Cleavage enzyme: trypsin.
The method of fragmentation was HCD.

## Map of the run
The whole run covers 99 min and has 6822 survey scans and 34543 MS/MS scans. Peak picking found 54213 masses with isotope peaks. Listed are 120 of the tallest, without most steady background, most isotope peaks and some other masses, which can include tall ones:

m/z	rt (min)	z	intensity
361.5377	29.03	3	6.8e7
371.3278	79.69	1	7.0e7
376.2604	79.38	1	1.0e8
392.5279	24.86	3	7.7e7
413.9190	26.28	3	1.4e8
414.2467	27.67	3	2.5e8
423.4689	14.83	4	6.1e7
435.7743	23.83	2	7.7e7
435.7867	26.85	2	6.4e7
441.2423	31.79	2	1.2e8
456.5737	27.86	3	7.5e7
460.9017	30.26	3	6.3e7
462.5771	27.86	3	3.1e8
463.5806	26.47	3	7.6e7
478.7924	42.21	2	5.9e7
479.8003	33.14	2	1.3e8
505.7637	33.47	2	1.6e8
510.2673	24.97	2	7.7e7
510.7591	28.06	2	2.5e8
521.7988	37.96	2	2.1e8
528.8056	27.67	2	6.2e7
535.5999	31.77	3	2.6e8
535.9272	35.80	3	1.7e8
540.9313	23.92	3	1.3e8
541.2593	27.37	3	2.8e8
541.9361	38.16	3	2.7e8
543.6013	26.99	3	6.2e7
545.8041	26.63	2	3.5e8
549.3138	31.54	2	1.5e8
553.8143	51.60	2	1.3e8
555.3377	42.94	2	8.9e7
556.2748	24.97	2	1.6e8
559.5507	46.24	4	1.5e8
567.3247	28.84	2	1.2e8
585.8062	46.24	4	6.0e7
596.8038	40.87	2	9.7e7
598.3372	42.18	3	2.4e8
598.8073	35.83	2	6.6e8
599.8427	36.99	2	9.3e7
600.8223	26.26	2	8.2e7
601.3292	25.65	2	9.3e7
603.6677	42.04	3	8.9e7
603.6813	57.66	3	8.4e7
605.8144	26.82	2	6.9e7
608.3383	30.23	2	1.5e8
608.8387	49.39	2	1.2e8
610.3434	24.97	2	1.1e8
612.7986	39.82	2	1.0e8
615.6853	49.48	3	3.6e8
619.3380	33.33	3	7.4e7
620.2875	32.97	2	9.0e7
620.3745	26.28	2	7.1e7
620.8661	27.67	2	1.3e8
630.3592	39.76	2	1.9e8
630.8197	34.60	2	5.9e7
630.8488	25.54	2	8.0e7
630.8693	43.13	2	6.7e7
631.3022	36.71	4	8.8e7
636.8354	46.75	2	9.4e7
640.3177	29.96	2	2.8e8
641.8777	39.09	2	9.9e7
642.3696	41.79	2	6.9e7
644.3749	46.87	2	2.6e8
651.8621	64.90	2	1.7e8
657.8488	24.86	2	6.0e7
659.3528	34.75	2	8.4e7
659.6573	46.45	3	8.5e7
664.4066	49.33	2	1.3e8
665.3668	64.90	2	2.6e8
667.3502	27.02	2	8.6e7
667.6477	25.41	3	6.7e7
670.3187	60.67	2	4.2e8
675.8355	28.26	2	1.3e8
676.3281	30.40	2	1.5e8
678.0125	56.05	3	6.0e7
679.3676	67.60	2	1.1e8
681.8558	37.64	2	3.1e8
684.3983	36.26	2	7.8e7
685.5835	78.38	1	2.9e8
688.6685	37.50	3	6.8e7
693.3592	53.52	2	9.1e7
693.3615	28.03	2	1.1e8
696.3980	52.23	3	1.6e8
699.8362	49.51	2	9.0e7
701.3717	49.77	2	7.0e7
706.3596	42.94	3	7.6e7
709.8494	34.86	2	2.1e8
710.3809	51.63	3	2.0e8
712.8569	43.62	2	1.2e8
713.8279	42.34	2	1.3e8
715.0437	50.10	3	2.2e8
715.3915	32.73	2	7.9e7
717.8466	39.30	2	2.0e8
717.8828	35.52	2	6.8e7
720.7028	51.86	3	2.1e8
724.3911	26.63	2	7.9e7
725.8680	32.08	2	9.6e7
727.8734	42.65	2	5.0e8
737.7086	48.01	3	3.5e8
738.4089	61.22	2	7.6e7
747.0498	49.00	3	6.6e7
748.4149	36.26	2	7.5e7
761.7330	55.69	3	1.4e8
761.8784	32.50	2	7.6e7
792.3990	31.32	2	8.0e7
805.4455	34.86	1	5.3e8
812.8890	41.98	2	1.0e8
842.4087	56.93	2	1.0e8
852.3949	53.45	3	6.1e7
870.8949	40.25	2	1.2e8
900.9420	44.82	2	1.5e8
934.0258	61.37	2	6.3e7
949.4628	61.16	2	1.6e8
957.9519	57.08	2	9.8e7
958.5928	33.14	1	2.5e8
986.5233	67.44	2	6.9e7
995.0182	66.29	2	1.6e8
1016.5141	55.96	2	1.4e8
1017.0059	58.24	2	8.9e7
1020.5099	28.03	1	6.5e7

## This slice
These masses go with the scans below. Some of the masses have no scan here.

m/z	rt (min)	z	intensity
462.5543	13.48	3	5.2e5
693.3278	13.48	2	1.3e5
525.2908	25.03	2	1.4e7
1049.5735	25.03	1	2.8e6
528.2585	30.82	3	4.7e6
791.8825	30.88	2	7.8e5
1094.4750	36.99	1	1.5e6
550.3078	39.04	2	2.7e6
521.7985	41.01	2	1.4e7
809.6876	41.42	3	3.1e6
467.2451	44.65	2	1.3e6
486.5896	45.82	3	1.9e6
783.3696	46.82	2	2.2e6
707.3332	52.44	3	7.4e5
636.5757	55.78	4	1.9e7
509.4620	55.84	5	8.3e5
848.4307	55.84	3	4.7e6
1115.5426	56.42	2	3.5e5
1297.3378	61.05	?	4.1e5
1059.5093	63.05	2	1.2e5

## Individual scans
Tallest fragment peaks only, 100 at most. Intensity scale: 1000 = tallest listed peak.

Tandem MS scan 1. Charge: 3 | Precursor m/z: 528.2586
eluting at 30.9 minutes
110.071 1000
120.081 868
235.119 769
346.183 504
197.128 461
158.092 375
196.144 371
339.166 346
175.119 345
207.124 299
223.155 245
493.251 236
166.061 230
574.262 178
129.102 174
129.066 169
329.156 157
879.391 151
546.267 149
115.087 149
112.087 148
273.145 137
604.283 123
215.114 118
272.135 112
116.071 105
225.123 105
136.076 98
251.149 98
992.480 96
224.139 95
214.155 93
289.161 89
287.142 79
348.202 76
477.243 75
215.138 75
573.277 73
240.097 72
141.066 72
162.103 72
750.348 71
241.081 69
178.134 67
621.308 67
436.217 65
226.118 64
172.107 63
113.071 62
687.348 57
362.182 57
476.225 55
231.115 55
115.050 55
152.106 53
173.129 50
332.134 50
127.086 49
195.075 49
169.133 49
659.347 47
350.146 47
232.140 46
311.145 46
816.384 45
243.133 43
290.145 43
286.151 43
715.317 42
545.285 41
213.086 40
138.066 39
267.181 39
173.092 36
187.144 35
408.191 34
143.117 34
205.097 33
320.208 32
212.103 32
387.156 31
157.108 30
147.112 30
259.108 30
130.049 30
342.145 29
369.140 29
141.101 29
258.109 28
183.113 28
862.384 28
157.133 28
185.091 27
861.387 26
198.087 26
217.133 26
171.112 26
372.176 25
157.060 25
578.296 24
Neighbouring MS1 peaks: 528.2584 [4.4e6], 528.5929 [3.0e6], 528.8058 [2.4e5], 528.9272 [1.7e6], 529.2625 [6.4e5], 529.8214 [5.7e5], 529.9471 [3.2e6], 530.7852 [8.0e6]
Matched peaks: 110.071 imm(H); 112.087 imm(R-NH3); 115.050 internal GG; 120.081 imm(F); 157.108 y1-H2O; 158.092 y1-NH3; 175.119 y1; 185.091 internal DP-CO; 205.097 internal FG; 207.124 internal PH-CO; 213.086 internal DP; 214.155 a2; 215.114 y2-NH3; 215.138 internal IE-CO; 223.155 internal HI-CO; 224.139 b2-H2O; 225.123 b2-NH3; 232.140 y2; 235.119 internal PH; 240.097 internal EQ-H2O; 243.133 internal IE; 251.149 internal HI; 258.109 internal EQ; 272.135 y3-NH3; 287.142 b5-H2O(2+); 289.161 y3; 329.156 y4-NH3; 339.166 b3-H2O; 346.183 y4; 348.202 internal PHI; 350.146 internal DPH; 372.176 internal IEE; 436.217 b4-H2O; 476.225 y5-NH3; 477.243 internal PHIE; 493.251 y5; 573.277 b5-H2O; 574.262 b5-NH3; 604.283 y6-NH3; 621.308 y6; 687.348 b6-NH3; 750.348 y7; 816.384 b7-NH3; 861.387 y8-H2O; 862.384 y8-H2O 13C; 879.391 y8; 992.480 y9
Proposed sequence: QLDPHIEEQFGGGR - near certain

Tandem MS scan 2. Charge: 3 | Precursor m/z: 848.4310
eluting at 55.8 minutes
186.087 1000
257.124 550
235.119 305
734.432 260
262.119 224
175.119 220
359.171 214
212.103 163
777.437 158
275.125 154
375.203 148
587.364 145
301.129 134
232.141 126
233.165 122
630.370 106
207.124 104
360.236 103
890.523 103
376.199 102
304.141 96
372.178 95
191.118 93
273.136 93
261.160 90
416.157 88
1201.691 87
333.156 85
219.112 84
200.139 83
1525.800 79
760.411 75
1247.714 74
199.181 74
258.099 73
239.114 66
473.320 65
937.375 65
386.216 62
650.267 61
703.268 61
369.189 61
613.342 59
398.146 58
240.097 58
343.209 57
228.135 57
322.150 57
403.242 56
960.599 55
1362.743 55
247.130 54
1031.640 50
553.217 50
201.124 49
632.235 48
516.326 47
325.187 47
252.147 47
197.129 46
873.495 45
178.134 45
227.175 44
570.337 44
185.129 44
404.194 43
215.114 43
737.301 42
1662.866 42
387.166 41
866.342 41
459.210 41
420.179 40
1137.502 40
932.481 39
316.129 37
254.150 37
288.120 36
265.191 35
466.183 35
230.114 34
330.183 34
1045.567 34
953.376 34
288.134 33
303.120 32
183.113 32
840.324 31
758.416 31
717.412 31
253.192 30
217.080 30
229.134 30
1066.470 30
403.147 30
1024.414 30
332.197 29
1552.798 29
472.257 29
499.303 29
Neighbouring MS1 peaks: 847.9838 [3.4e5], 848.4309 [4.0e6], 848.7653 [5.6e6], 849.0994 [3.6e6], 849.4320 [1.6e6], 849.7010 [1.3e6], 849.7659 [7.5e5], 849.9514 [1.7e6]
Matched peaks: no ion series assigned
Proposed sequence: none found

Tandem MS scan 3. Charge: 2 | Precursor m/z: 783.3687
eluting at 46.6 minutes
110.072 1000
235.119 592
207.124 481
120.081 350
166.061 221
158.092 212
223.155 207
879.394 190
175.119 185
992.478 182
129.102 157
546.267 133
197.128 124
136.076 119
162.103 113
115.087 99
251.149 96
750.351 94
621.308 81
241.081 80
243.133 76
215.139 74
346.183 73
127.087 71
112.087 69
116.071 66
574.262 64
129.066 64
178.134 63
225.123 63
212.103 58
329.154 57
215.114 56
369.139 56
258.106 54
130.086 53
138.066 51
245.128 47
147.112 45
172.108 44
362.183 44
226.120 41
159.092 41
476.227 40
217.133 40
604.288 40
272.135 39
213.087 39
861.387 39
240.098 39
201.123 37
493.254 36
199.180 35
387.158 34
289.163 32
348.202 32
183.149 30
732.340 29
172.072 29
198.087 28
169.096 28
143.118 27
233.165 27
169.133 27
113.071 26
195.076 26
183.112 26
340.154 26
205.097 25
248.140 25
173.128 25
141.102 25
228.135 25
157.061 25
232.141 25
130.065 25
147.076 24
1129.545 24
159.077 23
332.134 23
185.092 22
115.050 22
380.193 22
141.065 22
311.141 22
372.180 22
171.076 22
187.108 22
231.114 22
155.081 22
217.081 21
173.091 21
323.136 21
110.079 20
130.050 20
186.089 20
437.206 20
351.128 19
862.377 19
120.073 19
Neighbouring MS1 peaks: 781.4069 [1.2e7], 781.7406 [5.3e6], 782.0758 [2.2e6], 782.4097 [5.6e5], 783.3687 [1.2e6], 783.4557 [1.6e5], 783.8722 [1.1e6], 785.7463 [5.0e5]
Compared with scan 1, the neutral mass is about 17.03 Da lighter. Recurring here: that scan's y2, y3, y4, y5, y6, y7, y8 and y9.
Matched peaks: 110.072 imm(H); 112.087 imm(R-NH3); 115.050 internal GG; 120.081 imm(F); 158.092 y1-NH3; 172.072 internal GGG; 175.119 y1; 185.092 internal DP-CO; 197.128 a2; 205.097 internal FG; 207.124 internal PH-CO; 213.087 internal DP; 215.114 y2-NH3; 215.139 internal IE-CO; 223.155 internal HI-CO; 225.123 b2; 232.141 y2; 235.119 internal PH; 240.098 internal EQ-H2O; 243.133 internal IE; 251.149 internal HI; 258.106 internal EQ; 272.135 y3-NH3; 289.163 y3; 329.154 y4-NH3; 340.154 b3; 346.183 y4; 348.202 internal PHI; 362.183 internal HIE-H2O; 380.193 internal HIE; 437.206 b4; 476.227 y5-NH3; 493.254 y5; 546.267 a5; 574.262 b5; 604.288 y6-NH3; 621.308 y6; 732.340 y7-H2O; 750.351 y7; 861.387 y8-H2O; 862.377 y8-NH3; 879.394 y8; 992.478 y9; 1129.545 y10
Proposed sequence: [Gln->pyro-Glu]-QLDPHIEEQFGGGR - near certain

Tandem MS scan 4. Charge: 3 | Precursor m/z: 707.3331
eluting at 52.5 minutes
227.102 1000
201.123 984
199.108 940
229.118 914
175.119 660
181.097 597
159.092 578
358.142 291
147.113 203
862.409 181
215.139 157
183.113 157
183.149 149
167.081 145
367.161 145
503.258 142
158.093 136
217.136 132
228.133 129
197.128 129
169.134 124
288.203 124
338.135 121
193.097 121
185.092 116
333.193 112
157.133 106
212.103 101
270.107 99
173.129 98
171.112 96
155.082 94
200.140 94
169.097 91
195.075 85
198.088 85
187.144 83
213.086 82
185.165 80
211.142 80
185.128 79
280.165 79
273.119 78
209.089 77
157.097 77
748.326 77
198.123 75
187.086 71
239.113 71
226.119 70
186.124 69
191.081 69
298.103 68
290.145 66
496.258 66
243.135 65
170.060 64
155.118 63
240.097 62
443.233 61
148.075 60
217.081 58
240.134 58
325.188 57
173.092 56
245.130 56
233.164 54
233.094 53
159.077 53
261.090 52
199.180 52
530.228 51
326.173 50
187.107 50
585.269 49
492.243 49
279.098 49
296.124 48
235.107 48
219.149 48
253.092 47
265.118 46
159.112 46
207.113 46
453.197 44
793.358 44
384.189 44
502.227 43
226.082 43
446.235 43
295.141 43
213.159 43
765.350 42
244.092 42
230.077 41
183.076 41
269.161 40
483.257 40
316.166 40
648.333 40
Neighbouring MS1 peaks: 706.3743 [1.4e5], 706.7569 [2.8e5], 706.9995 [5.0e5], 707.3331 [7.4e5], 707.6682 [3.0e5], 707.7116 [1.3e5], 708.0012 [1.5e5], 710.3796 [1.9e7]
Matched peaks: no ion series assigned
Proposed sequence: unidentified

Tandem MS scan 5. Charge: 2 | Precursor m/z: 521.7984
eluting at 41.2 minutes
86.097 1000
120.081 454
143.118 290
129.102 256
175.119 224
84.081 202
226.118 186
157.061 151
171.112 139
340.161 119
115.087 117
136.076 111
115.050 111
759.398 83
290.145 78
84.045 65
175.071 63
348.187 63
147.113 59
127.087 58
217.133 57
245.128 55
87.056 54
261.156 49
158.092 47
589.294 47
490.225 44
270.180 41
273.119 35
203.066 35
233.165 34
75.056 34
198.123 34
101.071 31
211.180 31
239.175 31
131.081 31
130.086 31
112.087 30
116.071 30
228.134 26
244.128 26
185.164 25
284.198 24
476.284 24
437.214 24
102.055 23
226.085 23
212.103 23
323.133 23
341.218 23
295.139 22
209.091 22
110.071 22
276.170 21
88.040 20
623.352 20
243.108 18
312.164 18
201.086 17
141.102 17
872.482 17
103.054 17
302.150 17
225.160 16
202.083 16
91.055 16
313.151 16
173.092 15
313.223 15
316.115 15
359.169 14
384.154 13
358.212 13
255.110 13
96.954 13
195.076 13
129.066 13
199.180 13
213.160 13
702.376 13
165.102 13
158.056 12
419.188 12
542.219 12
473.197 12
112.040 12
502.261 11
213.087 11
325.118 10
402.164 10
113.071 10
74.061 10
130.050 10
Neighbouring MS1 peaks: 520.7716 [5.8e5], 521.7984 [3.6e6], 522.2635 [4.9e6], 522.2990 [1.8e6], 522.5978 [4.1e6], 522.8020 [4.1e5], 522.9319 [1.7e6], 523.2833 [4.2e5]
Matched peaks: 84.045 imm(E-H2O); 86.097 imm(L/I); 88.040 imm(D); 102.055 imm(E); 112.087 imm(R-NH3); 143.118 a2; 158.092 y1-NH3; 171.112 b2; 175.119 y1; 270.180 internal GLV; 273.119 y2-NH3; 284.198 b3; 290.145 y2; 313.223 a4; 316.115 internal AED; 341.218 b4; 402.164 y3-NH3; 419.188 y3; 473.197 y4-NH3; 490.225 y4; 589.294 y5; 702.376 y6; 759.398 y7; 872.482 y8
Proposed sequence: GIIGLVAEDR - near certain

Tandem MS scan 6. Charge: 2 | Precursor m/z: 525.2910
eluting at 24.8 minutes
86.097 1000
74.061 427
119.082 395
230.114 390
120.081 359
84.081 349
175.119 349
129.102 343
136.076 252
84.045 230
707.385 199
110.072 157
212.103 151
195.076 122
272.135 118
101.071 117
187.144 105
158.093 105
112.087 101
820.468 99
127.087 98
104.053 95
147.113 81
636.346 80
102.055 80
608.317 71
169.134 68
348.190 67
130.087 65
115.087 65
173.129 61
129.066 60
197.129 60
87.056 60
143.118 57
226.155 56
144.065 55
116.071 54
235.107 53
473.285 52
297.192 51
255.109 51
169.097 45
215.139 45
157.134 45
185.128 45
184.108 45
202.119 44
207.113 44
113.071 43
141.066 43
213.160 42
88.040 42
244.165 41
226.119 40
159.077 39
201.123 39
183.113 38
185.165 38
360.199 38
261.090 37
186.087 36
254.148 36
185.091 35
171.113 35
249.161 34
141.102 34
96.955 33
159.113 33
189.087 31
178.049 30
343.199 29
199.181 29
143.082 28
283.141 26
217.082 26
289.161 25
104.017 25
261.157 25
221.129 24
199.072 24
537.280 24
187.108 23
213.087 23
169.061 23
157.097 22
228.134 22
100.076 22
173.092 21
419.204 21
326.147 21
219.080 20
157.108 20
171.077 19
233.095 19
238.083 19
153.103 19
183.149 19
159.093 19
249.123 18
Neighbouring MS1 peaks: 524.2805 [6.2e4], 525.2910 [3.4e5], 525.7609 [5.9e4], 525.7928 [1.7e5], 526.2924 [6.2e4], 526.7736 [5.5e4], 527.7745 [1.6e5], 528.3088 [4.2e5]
Matched peaks: 74.061 a1; 84.045 imm(Q-NH3); 86.097 imm(L/I); 87.056 imm(N); 101.071 imm(Q); 112.087 imm(R-NH3); 120.081 imm(F); 157.108 y1-H2O; 158.093 y1-NH3; 175.119 y1; 202.119 a2; 212.103 b2-H2O; 213.087 b2-NH3; 230.114 b2; 272.135 y2-NH3; 289.161 y2; 343.199 b3; 419.204 y3-NH3; 537.280 y4; 608.317 y5; 707.385 y6; 820.468 y7
Proposed sequence: TQLVATFNR - near certain

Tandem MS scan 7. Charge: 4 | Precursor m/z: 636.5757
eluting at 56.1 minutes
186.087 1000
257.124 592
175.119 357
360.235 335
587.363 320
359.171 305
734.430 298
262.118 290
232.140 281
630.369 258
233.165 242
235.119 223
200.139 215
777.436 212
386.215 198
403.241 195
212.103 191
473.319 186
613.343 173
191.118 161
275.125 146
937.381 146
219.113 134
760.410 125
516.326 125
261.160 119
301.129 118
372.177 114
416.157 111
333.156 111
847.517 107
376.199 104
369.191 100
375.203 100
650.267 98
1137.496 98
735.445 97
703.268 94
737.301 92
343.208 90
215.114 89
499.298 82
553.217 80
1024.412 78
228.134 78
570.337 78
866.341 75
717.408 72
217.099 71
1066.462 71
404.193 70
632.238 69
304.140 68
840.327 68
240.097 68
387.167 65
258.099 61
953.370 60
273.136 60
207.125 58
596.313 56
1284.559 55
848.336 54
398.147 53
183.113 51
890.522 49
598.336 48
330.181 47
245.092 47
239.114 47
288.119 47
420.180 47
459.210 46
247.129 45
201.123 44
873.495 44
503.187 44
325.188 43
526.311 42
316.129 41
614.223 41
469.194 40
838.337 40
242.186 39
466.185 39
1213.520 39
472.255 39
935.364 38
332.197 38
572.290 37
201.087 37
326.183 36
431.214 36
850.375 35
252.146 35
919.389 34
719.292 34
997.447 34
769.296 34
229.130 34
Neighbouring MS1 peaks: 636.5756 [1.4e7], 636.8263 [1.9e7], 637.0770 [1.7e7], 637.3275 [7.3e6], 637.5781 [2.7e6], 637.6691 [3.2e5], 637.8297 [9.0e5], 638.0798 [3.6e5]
Matched peaks: 175.119 y1; 186.087 b2; 215.114 y2-NH3; 229.130 a3; 232.140 y2; 239.114 b3-H2O; 240.097 b3-NH3; 257.124 b3; 288.119 internal SEA; 332.197 internal AFL; 333.156 internal NAF; 372.177 internal PHH; 375.203 internal LFN; 376.199 a4; 386.215 y3-NH3; 387.167 b4-NH3; 403.241 y3; 404.193 b4; 416.157 internal HYD; 459.210 internal SPHH; 499.298 y4-NH3; 503.187 internal HYDS; 516.326 y4; 553.217 internal HHYD; 613.343 y5-NH3; 630.369 y5; 650.267 internal PHHYD; 737.301 internal PHHYDS; 760.410 y6-NH3; 777.436 y6; 873.495 y7-NH3; 890.522 y7
Proposed sequence: ANAFLSPHHYDSEAILFNIK[Carbamyl]GR - toss-up

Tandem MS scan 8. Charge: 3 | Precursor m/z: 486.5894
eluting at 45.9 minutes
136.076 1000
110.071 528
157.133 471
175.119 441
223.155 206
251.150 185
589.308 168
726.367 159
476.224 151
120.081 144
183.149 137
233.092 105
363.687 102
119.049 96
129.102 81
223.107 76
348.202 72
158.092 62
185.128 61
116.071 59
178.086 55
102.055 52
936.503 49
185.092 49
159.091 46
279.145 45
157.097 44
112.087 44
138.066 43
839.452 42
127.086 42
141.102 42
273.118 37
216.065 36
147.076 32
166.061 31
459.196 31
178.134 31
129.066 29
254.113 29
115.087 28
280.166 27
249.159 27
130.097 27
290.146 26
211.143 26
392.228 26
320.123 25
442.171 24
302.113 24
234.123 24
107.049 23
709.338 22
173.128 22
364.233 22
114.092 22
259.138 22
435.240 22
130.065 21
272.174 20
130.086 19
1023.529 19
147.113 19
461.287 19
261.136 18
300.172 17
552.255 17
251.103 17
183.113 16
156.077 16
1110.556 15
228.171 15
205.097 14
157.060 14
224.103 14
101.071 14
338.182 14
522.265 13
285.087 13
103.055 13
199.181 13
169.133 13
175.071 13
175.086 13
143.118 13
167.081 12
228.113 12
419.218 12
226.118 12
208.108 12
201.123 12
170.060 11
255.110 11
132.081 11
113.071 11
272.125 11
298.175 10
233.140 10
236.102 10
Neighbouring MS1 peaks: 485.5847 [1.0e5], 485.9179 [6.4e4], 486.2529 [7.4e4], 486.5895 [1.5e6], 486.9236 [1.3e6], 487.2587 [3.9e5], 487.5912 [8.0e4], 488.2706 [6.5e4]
Matched peaks: 110.071 imm(H); 112.087 imm(R-NH3); 136.076 imm(Y); 147.076 internal SS-CO; 157.060 internal SS-H2O; 157.097 internal SP-CO; 157.133 a2; 158.092 y1-NH3; 159.091 imm(W); 167.081 internal SP-H2O; 175.071 internal SS; 175.119 y1; 183.149 internal PI-CO; 185.092 internal SP; 185.128 b2; 211.143 internal PI; 223.107 internal YS-CO; 223.155 internal IH-CO; 233.092 internal YS-H2O; 251.103 internal YS; 251.150 internal IH; 254.113 internal SSP-H2O; 272.125 internal SSP; 272.174 internal IW-CO; 273.118 y2-NH3; 280.166 internal SPI-H2O; 290.146 y2; 298.175 internal SPI; 300.172 internal IW; 302.113 internal WD; 348.202 internal PIH; 363.687 y5(2+); 364.233 internal IHI; 459.196 y3-NH3; 461.287 internal PIHI; 476.224 y3; 552.255 internal HIWD; 589.308 y4; 709.338 y5-NH3; 726.367 y5; 839.452 y6; 936.503 y7; 1023.529 y8
Proposed sequence: ALYSSPIHIWDR - near certain

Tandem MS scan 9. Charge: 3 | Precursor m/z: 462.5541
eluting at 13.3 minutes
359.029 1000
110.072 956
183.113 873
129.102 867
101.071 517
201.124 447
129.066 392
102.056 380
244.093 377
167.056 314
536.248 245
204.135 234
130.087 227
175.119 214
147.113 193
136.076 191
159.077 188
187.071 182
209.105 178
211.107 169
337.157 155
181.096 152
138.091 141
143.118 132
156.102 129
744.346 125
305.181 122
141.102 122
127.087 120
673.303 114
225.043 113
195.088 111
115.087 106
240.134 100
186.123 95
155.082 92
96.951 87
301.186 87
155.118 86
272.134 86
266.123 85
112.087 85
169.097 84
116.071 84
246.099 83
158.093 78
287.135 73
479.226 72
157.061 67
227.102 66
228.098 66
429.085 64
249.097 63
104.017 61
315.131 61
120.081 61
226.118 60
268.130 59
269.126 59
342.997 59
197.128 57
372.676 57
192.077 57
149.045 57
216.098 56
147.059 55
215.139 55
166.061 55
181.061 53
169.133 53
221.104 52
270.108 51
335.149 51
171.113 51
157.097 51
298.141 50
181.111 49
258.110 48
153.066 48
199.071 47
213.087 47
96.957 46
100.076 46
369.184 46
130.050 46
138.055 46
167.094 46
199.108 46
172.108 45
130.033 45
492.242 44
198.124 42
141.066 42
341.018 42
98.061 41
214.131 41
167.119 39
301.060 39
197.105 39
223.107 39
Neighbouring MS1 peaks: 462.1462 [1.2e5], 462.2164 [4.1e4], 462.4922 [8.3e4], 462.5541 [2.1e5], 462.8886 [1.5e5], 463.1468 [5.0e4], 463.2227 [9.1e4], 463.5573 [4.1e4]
Matched peaks: 102.056 a1; 110.072 imm(H); 129.102 y1-H2O; 130.087 y1-NH3; 147.113 y1; 186.123 y2-H2O; 201.124 a2; 204.135 y2; 211.107 b2-H2O; 244.093 internal GAD; 258.110 internal ADA; 266.123 internal AHG; 268.130 b3-H2O; 305.181 y3; 315.131 internal GADA; 337.157 y6(2+); 372.676 y7(2+); 479.226 y4; 536.248 y5; 673.303 y6; 744.346 y7
Proposed sequence: EVGADAVAHGC[Propionamide]TGK - very likely

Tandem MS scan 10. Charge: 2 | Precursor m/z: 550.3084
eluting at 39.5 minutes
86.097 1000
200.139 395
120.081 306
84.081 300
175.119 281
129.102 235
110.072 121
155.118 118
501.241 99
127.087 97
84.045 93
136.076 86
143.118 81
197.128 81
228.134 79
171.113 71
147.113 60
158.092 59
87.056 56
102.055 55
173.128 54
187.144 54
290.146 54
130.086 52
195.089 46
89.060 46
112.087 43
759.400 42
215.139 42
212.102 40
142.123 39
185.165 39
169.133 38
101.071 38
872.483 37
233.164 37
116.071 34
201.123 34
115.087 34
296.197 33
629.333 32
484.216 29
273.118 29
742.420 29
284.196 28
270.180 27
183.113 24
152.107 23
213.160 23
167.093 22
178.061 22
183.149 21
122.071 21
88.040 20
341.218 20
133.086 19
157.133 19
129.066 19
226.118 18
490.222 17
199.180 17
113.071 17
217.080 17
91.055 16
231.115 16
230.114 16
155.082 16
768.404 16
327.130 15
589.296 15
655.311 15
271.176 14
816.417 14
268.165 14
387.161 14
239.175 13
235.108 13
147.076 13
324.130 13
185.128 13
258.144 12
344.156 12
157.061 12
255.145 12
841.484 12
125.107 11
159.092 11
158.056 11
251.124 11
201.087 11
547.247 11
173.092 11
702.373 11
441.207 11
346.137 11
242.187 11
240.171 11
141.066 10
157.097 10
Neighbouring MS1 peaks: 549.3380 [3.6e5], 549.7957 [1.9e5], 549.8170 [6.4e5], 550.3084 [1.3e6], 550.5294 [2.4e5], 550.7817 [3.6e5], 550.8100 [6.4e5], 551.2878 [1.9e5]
Compared with scan 5, the neutral mass is about 57.02 Da heavier. Shared peaks include scan 5's y1, y2, y4, y5, y6, y7 and y8. Moved by the same mass: scan 5's b2 to 228.134, b3 to 341.218.
Matched peaks: 84.045 imm(E-H2O); 86.097 imm(L/I); 87.056 a1; 88.040 imm(D); 102.055 imm(E); 112.087 imm(R-NH3); 158.092 y1-NH3; 175.119 y1; 200.139 a2; 228.134 b2; 270.180 internal GLV; 273.118 y2-NH3; 284.196 internal IIG; 290.146 y2; 341.218 b3; 490.222 y4; 589.296 y5; 702.373 y6; 759.400 y7; 872.483 y8
Proposed sequence: [Carbamidomethyl]-GIIGLVAEDR - toss-up

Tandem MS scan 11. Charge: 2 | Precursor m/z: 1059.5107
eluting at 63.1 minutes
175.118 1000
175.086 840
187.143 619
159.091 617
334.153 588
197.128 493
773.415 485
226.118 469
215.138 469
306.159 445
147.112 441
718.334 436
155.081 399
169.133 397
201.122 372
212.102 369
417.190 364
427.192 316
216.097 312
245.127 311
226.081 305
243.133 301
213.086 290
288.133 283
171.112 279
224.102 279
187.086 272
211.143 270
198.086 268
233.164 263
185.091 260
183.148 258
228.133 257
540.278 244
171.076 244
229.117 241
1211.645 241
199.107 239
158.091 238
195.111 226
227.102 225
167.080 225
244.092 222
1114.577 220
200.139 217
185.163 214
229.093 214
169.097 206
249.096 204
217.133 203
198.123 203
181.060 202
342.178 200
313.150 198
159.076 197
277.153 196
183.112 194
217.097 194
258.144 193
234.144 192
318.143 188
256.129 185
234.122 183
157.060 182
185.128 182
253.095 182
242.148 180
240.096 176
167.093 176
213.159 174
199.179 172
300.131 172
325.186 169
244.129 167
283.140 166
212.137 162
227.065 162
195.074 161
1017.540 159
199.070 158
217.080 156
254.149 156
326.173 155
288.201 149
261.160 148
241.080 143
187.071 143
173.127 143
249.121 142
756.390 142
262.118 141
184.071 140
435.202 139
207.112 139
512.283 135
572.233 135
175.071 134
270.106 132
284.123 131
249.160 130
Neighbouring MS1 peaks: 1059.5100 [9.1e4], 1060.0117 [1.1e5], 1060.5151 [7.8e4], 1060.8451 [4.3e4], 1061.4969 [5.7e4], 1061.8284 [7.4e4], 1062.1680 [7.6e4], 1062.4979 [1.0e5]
Matched peaks: 147.112 y1; 159.091 imm(W); 234.144 y2; 306.159 a2; 334.153 b2; 417.190 b3-H2O; 435.202 b3; 756.390 y7-NH3; 773.415 y7; 1017.540 y9; 1114.577 y10; 1211.645 y11
Proposed sequence: FWTIEDDPPPFPTNNLSK - very likely

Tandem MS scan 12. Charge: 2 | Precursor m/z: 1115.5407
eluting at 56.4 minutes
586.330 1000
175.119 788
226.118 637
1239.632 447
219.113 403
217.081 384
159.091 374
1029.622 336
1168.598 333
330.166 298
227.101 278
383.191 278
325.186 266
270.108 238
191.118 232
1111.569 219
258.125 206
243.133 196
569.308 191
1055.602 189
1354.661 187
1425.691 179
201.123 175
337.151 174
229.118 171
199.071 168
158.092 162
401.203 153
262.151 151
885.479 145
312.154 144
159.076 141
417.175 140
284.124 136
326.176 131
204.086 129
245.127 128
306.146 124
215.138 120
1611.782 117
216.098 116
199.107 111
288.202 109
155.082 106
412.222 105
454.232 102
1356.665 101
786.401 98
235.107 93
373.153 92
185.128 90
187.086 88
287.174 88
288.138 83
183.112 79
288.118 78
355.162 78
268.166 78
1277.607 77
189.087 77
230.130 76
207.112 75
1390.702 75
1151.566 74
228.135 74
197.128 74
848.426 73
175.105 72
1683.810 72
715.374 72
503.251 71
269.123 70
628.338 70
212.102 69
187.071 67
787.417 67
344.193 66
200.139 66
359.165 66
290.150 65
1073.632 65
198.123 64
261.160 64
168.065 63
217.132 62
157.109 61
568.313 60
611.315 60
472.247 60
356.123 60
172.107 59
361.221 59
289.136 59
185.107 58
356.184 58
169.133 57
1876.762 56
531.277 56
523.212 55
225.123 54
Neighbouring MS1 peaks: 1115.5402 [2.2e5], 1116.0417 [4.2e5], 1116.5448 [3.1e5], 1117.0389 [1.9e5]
Matched peaks: 155.082 internal GP; 157.109 y1-H2O; 158.092 y1-NH3; 159.076 internal AS; 159.091 imm(W); 175.119 y1; 185.128 internal LA; 187.071 internal AD; 189.087 internal SE-CO; 191.118 a2; 198.123 internal PQ-CO; 199.071 internal SE-H2O; 199.107 internal PE-CO; 200.139 internal QV-CO; 201.123 internal EV-CO; 215.138 internal EL-CO; 217.081 internal SE; 219.113 b2; 225.123 internal EL-H2O; 226.118 internal PQ; 227.101 internal PE; 228.135 internal QV; 229.118 internal EV; 230.130 internal AW-CO; 243.133 internal EL; 245.127 y2-NH3; 258.125 internal AW; 262.151 y2; 270.108 internal ASE-H2O; 284.124 internal GPE; 288.118 internal ASE; 288.138 b3-H2O; 306.146 b3; 312.154 internal SEL-H2O; 325.186 internal PQV; 330.166 internal SEL; 337.151 internal EPQ-H2O; 344.193 y3-NH3; 355.162 internal EPQ; 361.221 y3; 373.153 internal WAD; 383.191 internal GPEV; 401.203 internal ASEL; 412.222 internal PQVS; 417.175 b4-H2O; 454.232 internal EPQV; 472.247 y4-NH3; 568.313 y5-H2O; 569.308 y5-NH3; 586.330 y5; 611.315 y12-H2O(2+); 715.374 y6; 786.401 y7; 885.479 y8; 1111.569 y10; 1151.566 y11-NH3; 1168.598 y11; 1239.632 y12; 1354.661 y13; 1425.691 y14; 1611.782 y15
Proposed sequence: FASELAWADAGPEVAEPQVSR - near certain

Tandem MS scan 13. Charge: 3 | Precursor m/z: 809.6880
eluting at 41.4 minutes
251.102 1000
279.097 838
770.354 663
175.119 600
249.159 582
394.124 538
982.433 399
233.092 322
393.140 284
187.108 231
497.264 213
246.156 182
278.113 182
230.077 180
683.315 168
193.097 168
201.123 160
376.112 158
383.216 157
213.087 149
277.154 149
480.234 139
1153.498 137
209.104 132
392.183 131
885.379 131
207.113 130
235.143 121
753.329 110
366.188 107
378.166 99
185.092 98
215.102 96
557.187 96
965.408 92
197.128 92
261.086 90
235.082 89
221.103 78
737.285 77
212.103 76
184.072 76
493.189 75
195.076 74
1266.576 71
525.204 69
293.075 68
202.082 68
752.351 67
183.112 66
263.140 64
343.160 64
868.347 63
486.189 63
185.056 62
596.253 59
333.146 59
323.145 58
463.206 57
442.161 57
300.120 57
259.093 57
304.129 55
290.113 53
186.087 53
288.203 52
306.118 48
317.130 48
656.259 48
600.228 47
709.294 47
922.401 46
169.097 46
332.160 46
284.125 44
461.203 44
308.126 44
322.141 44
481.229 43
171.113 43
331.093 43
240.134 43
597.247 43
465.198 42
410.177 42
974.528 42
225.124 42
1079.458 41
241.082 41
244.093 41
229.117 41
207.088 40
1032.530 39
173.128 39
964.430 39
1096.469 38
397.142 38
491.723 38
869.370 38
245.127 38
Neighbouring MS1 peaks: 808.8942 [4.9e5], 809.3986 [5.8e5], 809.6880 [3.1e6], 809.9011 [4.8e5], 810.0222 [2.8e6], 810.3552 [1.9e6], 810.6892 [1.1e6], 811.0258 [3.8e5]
Matched peaks: 175.119 y1; 246.156 y2; 249.159 a2; 277.154 b2; 300.120 internal PDS; 323.145 internal NHA; 343.160 internal NDL; 366.188 y3-NH3; 378.166 internal YDV; 383.216 y3; 392.183 b3; 393.140 internal YND; 394.124 internal DYD; 442.161 internal YDY; 480.234 y4-NH3; 491.723 y9(2+); 493.189 internal DYDV; 497.264 y4; 557.187 internal YDYD; 600.228 internal PDSGEN; 683.315 y6; 752.351 y7-H2O; 753.329 y7-NH3; 770.354 y7; 868.347 y8-NH3; 885.379 y8; 964.430 y9-H2O; 965.408 y9-NH3; 982.433 y9; 1079.458 y10-NH3; 1096.469 y10; 1153.498 y11; 1266.576 y12
Proposed sequence: IYDYDVYNDLGNPDSGENHAR - near certain

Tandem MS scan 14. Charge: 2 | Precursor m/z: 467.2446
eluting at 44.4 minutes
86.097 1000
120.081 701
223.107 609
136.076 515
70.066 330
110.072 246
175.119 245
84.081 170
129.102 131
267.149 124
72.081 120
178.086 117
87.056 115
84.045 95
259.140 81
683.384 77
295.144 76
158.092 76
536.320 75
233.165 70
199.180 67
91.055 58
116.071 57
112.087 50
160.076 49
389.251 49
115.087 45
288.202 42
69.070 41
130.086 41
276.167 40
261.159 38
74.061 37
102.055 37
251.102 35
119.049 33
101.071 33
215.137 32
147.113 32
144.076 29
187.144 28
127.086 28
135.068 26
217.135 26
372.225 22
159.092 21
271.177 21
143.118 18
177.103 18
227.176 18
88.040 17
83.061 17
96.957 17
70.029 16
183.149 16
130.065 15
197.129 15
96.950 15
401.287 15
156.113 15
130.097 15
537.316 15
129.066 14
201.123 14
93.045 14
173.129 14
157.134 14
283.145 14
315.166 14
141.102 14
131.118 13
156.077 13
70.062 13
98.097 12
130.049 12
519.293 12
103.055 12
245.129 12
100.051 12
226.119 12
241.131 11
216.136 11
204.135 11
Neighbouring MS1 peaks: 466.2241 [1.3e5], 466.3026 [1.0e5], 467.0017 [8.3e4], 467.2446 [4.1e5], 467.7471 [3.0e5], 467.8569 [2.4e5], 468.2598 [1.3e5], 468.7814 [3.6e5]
Matched peaks: 74.061 imm(T); 86.097 imm(L/I); 112.087 imm(R-NH3); 120.081 imm(F); 136.076 imm(Y); 158.092 y1-NH3; 175.119 y1; 187.144 internal LT-CO; 197.129 internal LT-H2O; 215.137 internal LT; 223.107 a2; 233.165 internal FL-CO; 251.102 b2; 259.140 y2-NH3; 261.159 internal FL; 267.149 internal FF-CO; 276.167 y2; 295.144 internal FF; 372.225 y3-NH3; 389.251 y3; 519.293 y4-NH3; 536.320 y4; 683.384 y5
Proposed sequence: SYFFLTR - likely

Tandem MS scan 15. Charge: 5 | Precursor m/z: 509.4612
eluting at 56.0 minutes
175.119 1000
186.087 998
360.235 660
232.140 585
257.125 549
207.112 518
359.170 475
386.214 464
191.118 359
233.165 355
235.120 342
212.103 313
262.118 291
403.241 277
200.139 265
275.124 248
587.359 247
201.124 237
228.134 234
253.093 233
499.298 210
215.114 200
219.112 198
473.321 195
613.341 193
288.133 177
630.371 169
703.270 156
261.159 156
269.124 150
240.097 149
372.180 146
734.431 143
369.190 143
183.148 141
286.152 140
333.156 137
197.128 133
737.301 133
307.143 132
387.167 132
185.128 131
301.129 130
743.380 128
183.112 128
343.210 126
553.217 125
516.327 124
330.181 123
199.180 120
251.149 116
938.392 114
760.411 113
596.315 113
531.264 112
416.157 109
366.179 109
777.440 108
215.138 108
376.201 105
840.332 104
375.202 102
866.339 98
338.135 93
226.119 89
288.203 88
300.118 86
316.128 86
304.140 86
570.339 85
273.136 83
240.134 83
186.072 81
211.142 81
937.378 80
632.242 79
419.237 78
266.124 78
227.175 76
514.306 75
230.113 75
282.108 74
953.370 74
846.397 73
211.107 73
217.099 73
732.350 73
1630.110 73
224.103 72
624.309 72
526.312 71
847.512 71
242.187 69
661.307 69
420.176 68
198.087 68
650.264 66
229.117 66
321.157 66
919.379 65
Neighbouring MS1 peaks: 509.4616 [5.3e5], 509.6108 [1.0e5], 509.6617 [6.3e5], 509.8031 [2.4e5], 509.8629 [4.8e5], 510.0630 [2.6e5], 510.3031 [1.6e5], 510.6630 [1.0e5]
Matched peaks: no ion series assigned
Proposed sequence: unassigned

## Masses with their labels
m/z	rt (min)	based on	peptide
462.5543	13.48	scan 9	EVGADAVAHGC[Propionamide]TGK
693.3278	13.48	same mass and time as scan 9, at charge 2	EVGADAVAHGC[Propionamide]TGK
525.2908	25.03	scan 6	TQLVATFNR
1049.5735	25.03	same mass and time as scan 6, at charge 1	TQLVATFNR
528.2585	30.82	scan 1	QLDPHIEEQFGGGR
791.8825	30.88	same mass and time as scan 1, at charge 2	QLDPHIEEQFGGGR
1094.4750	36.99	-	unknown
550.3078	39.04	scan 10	[Carbamidomethyl]-GIIGLVAEDR (uncertain)
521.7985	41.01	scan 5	GIIGLVAEDR
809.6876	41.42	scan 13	IYDYDVYNDLGNPDSGENHAR
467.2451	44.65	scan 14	SYFFLTR (uncertain)
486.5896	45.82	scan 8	ALYSSPIHIWDR
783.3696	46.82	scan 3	[Gln->pyro-Glu]-QLDPHIEEQFGGGR
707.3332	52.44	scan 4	unknown
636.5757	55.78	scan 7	ANAFLSPHHYDSEAILFNIK[Carbamyl]GR (only a guess)
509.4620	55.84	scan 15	unknown
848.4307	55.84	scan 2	unknown
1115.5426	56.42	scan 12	FASELAWADAGPEVAEPQVSR
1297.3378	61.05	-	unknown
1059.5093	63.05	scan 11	FWTIEDDPPPFPTNNLSK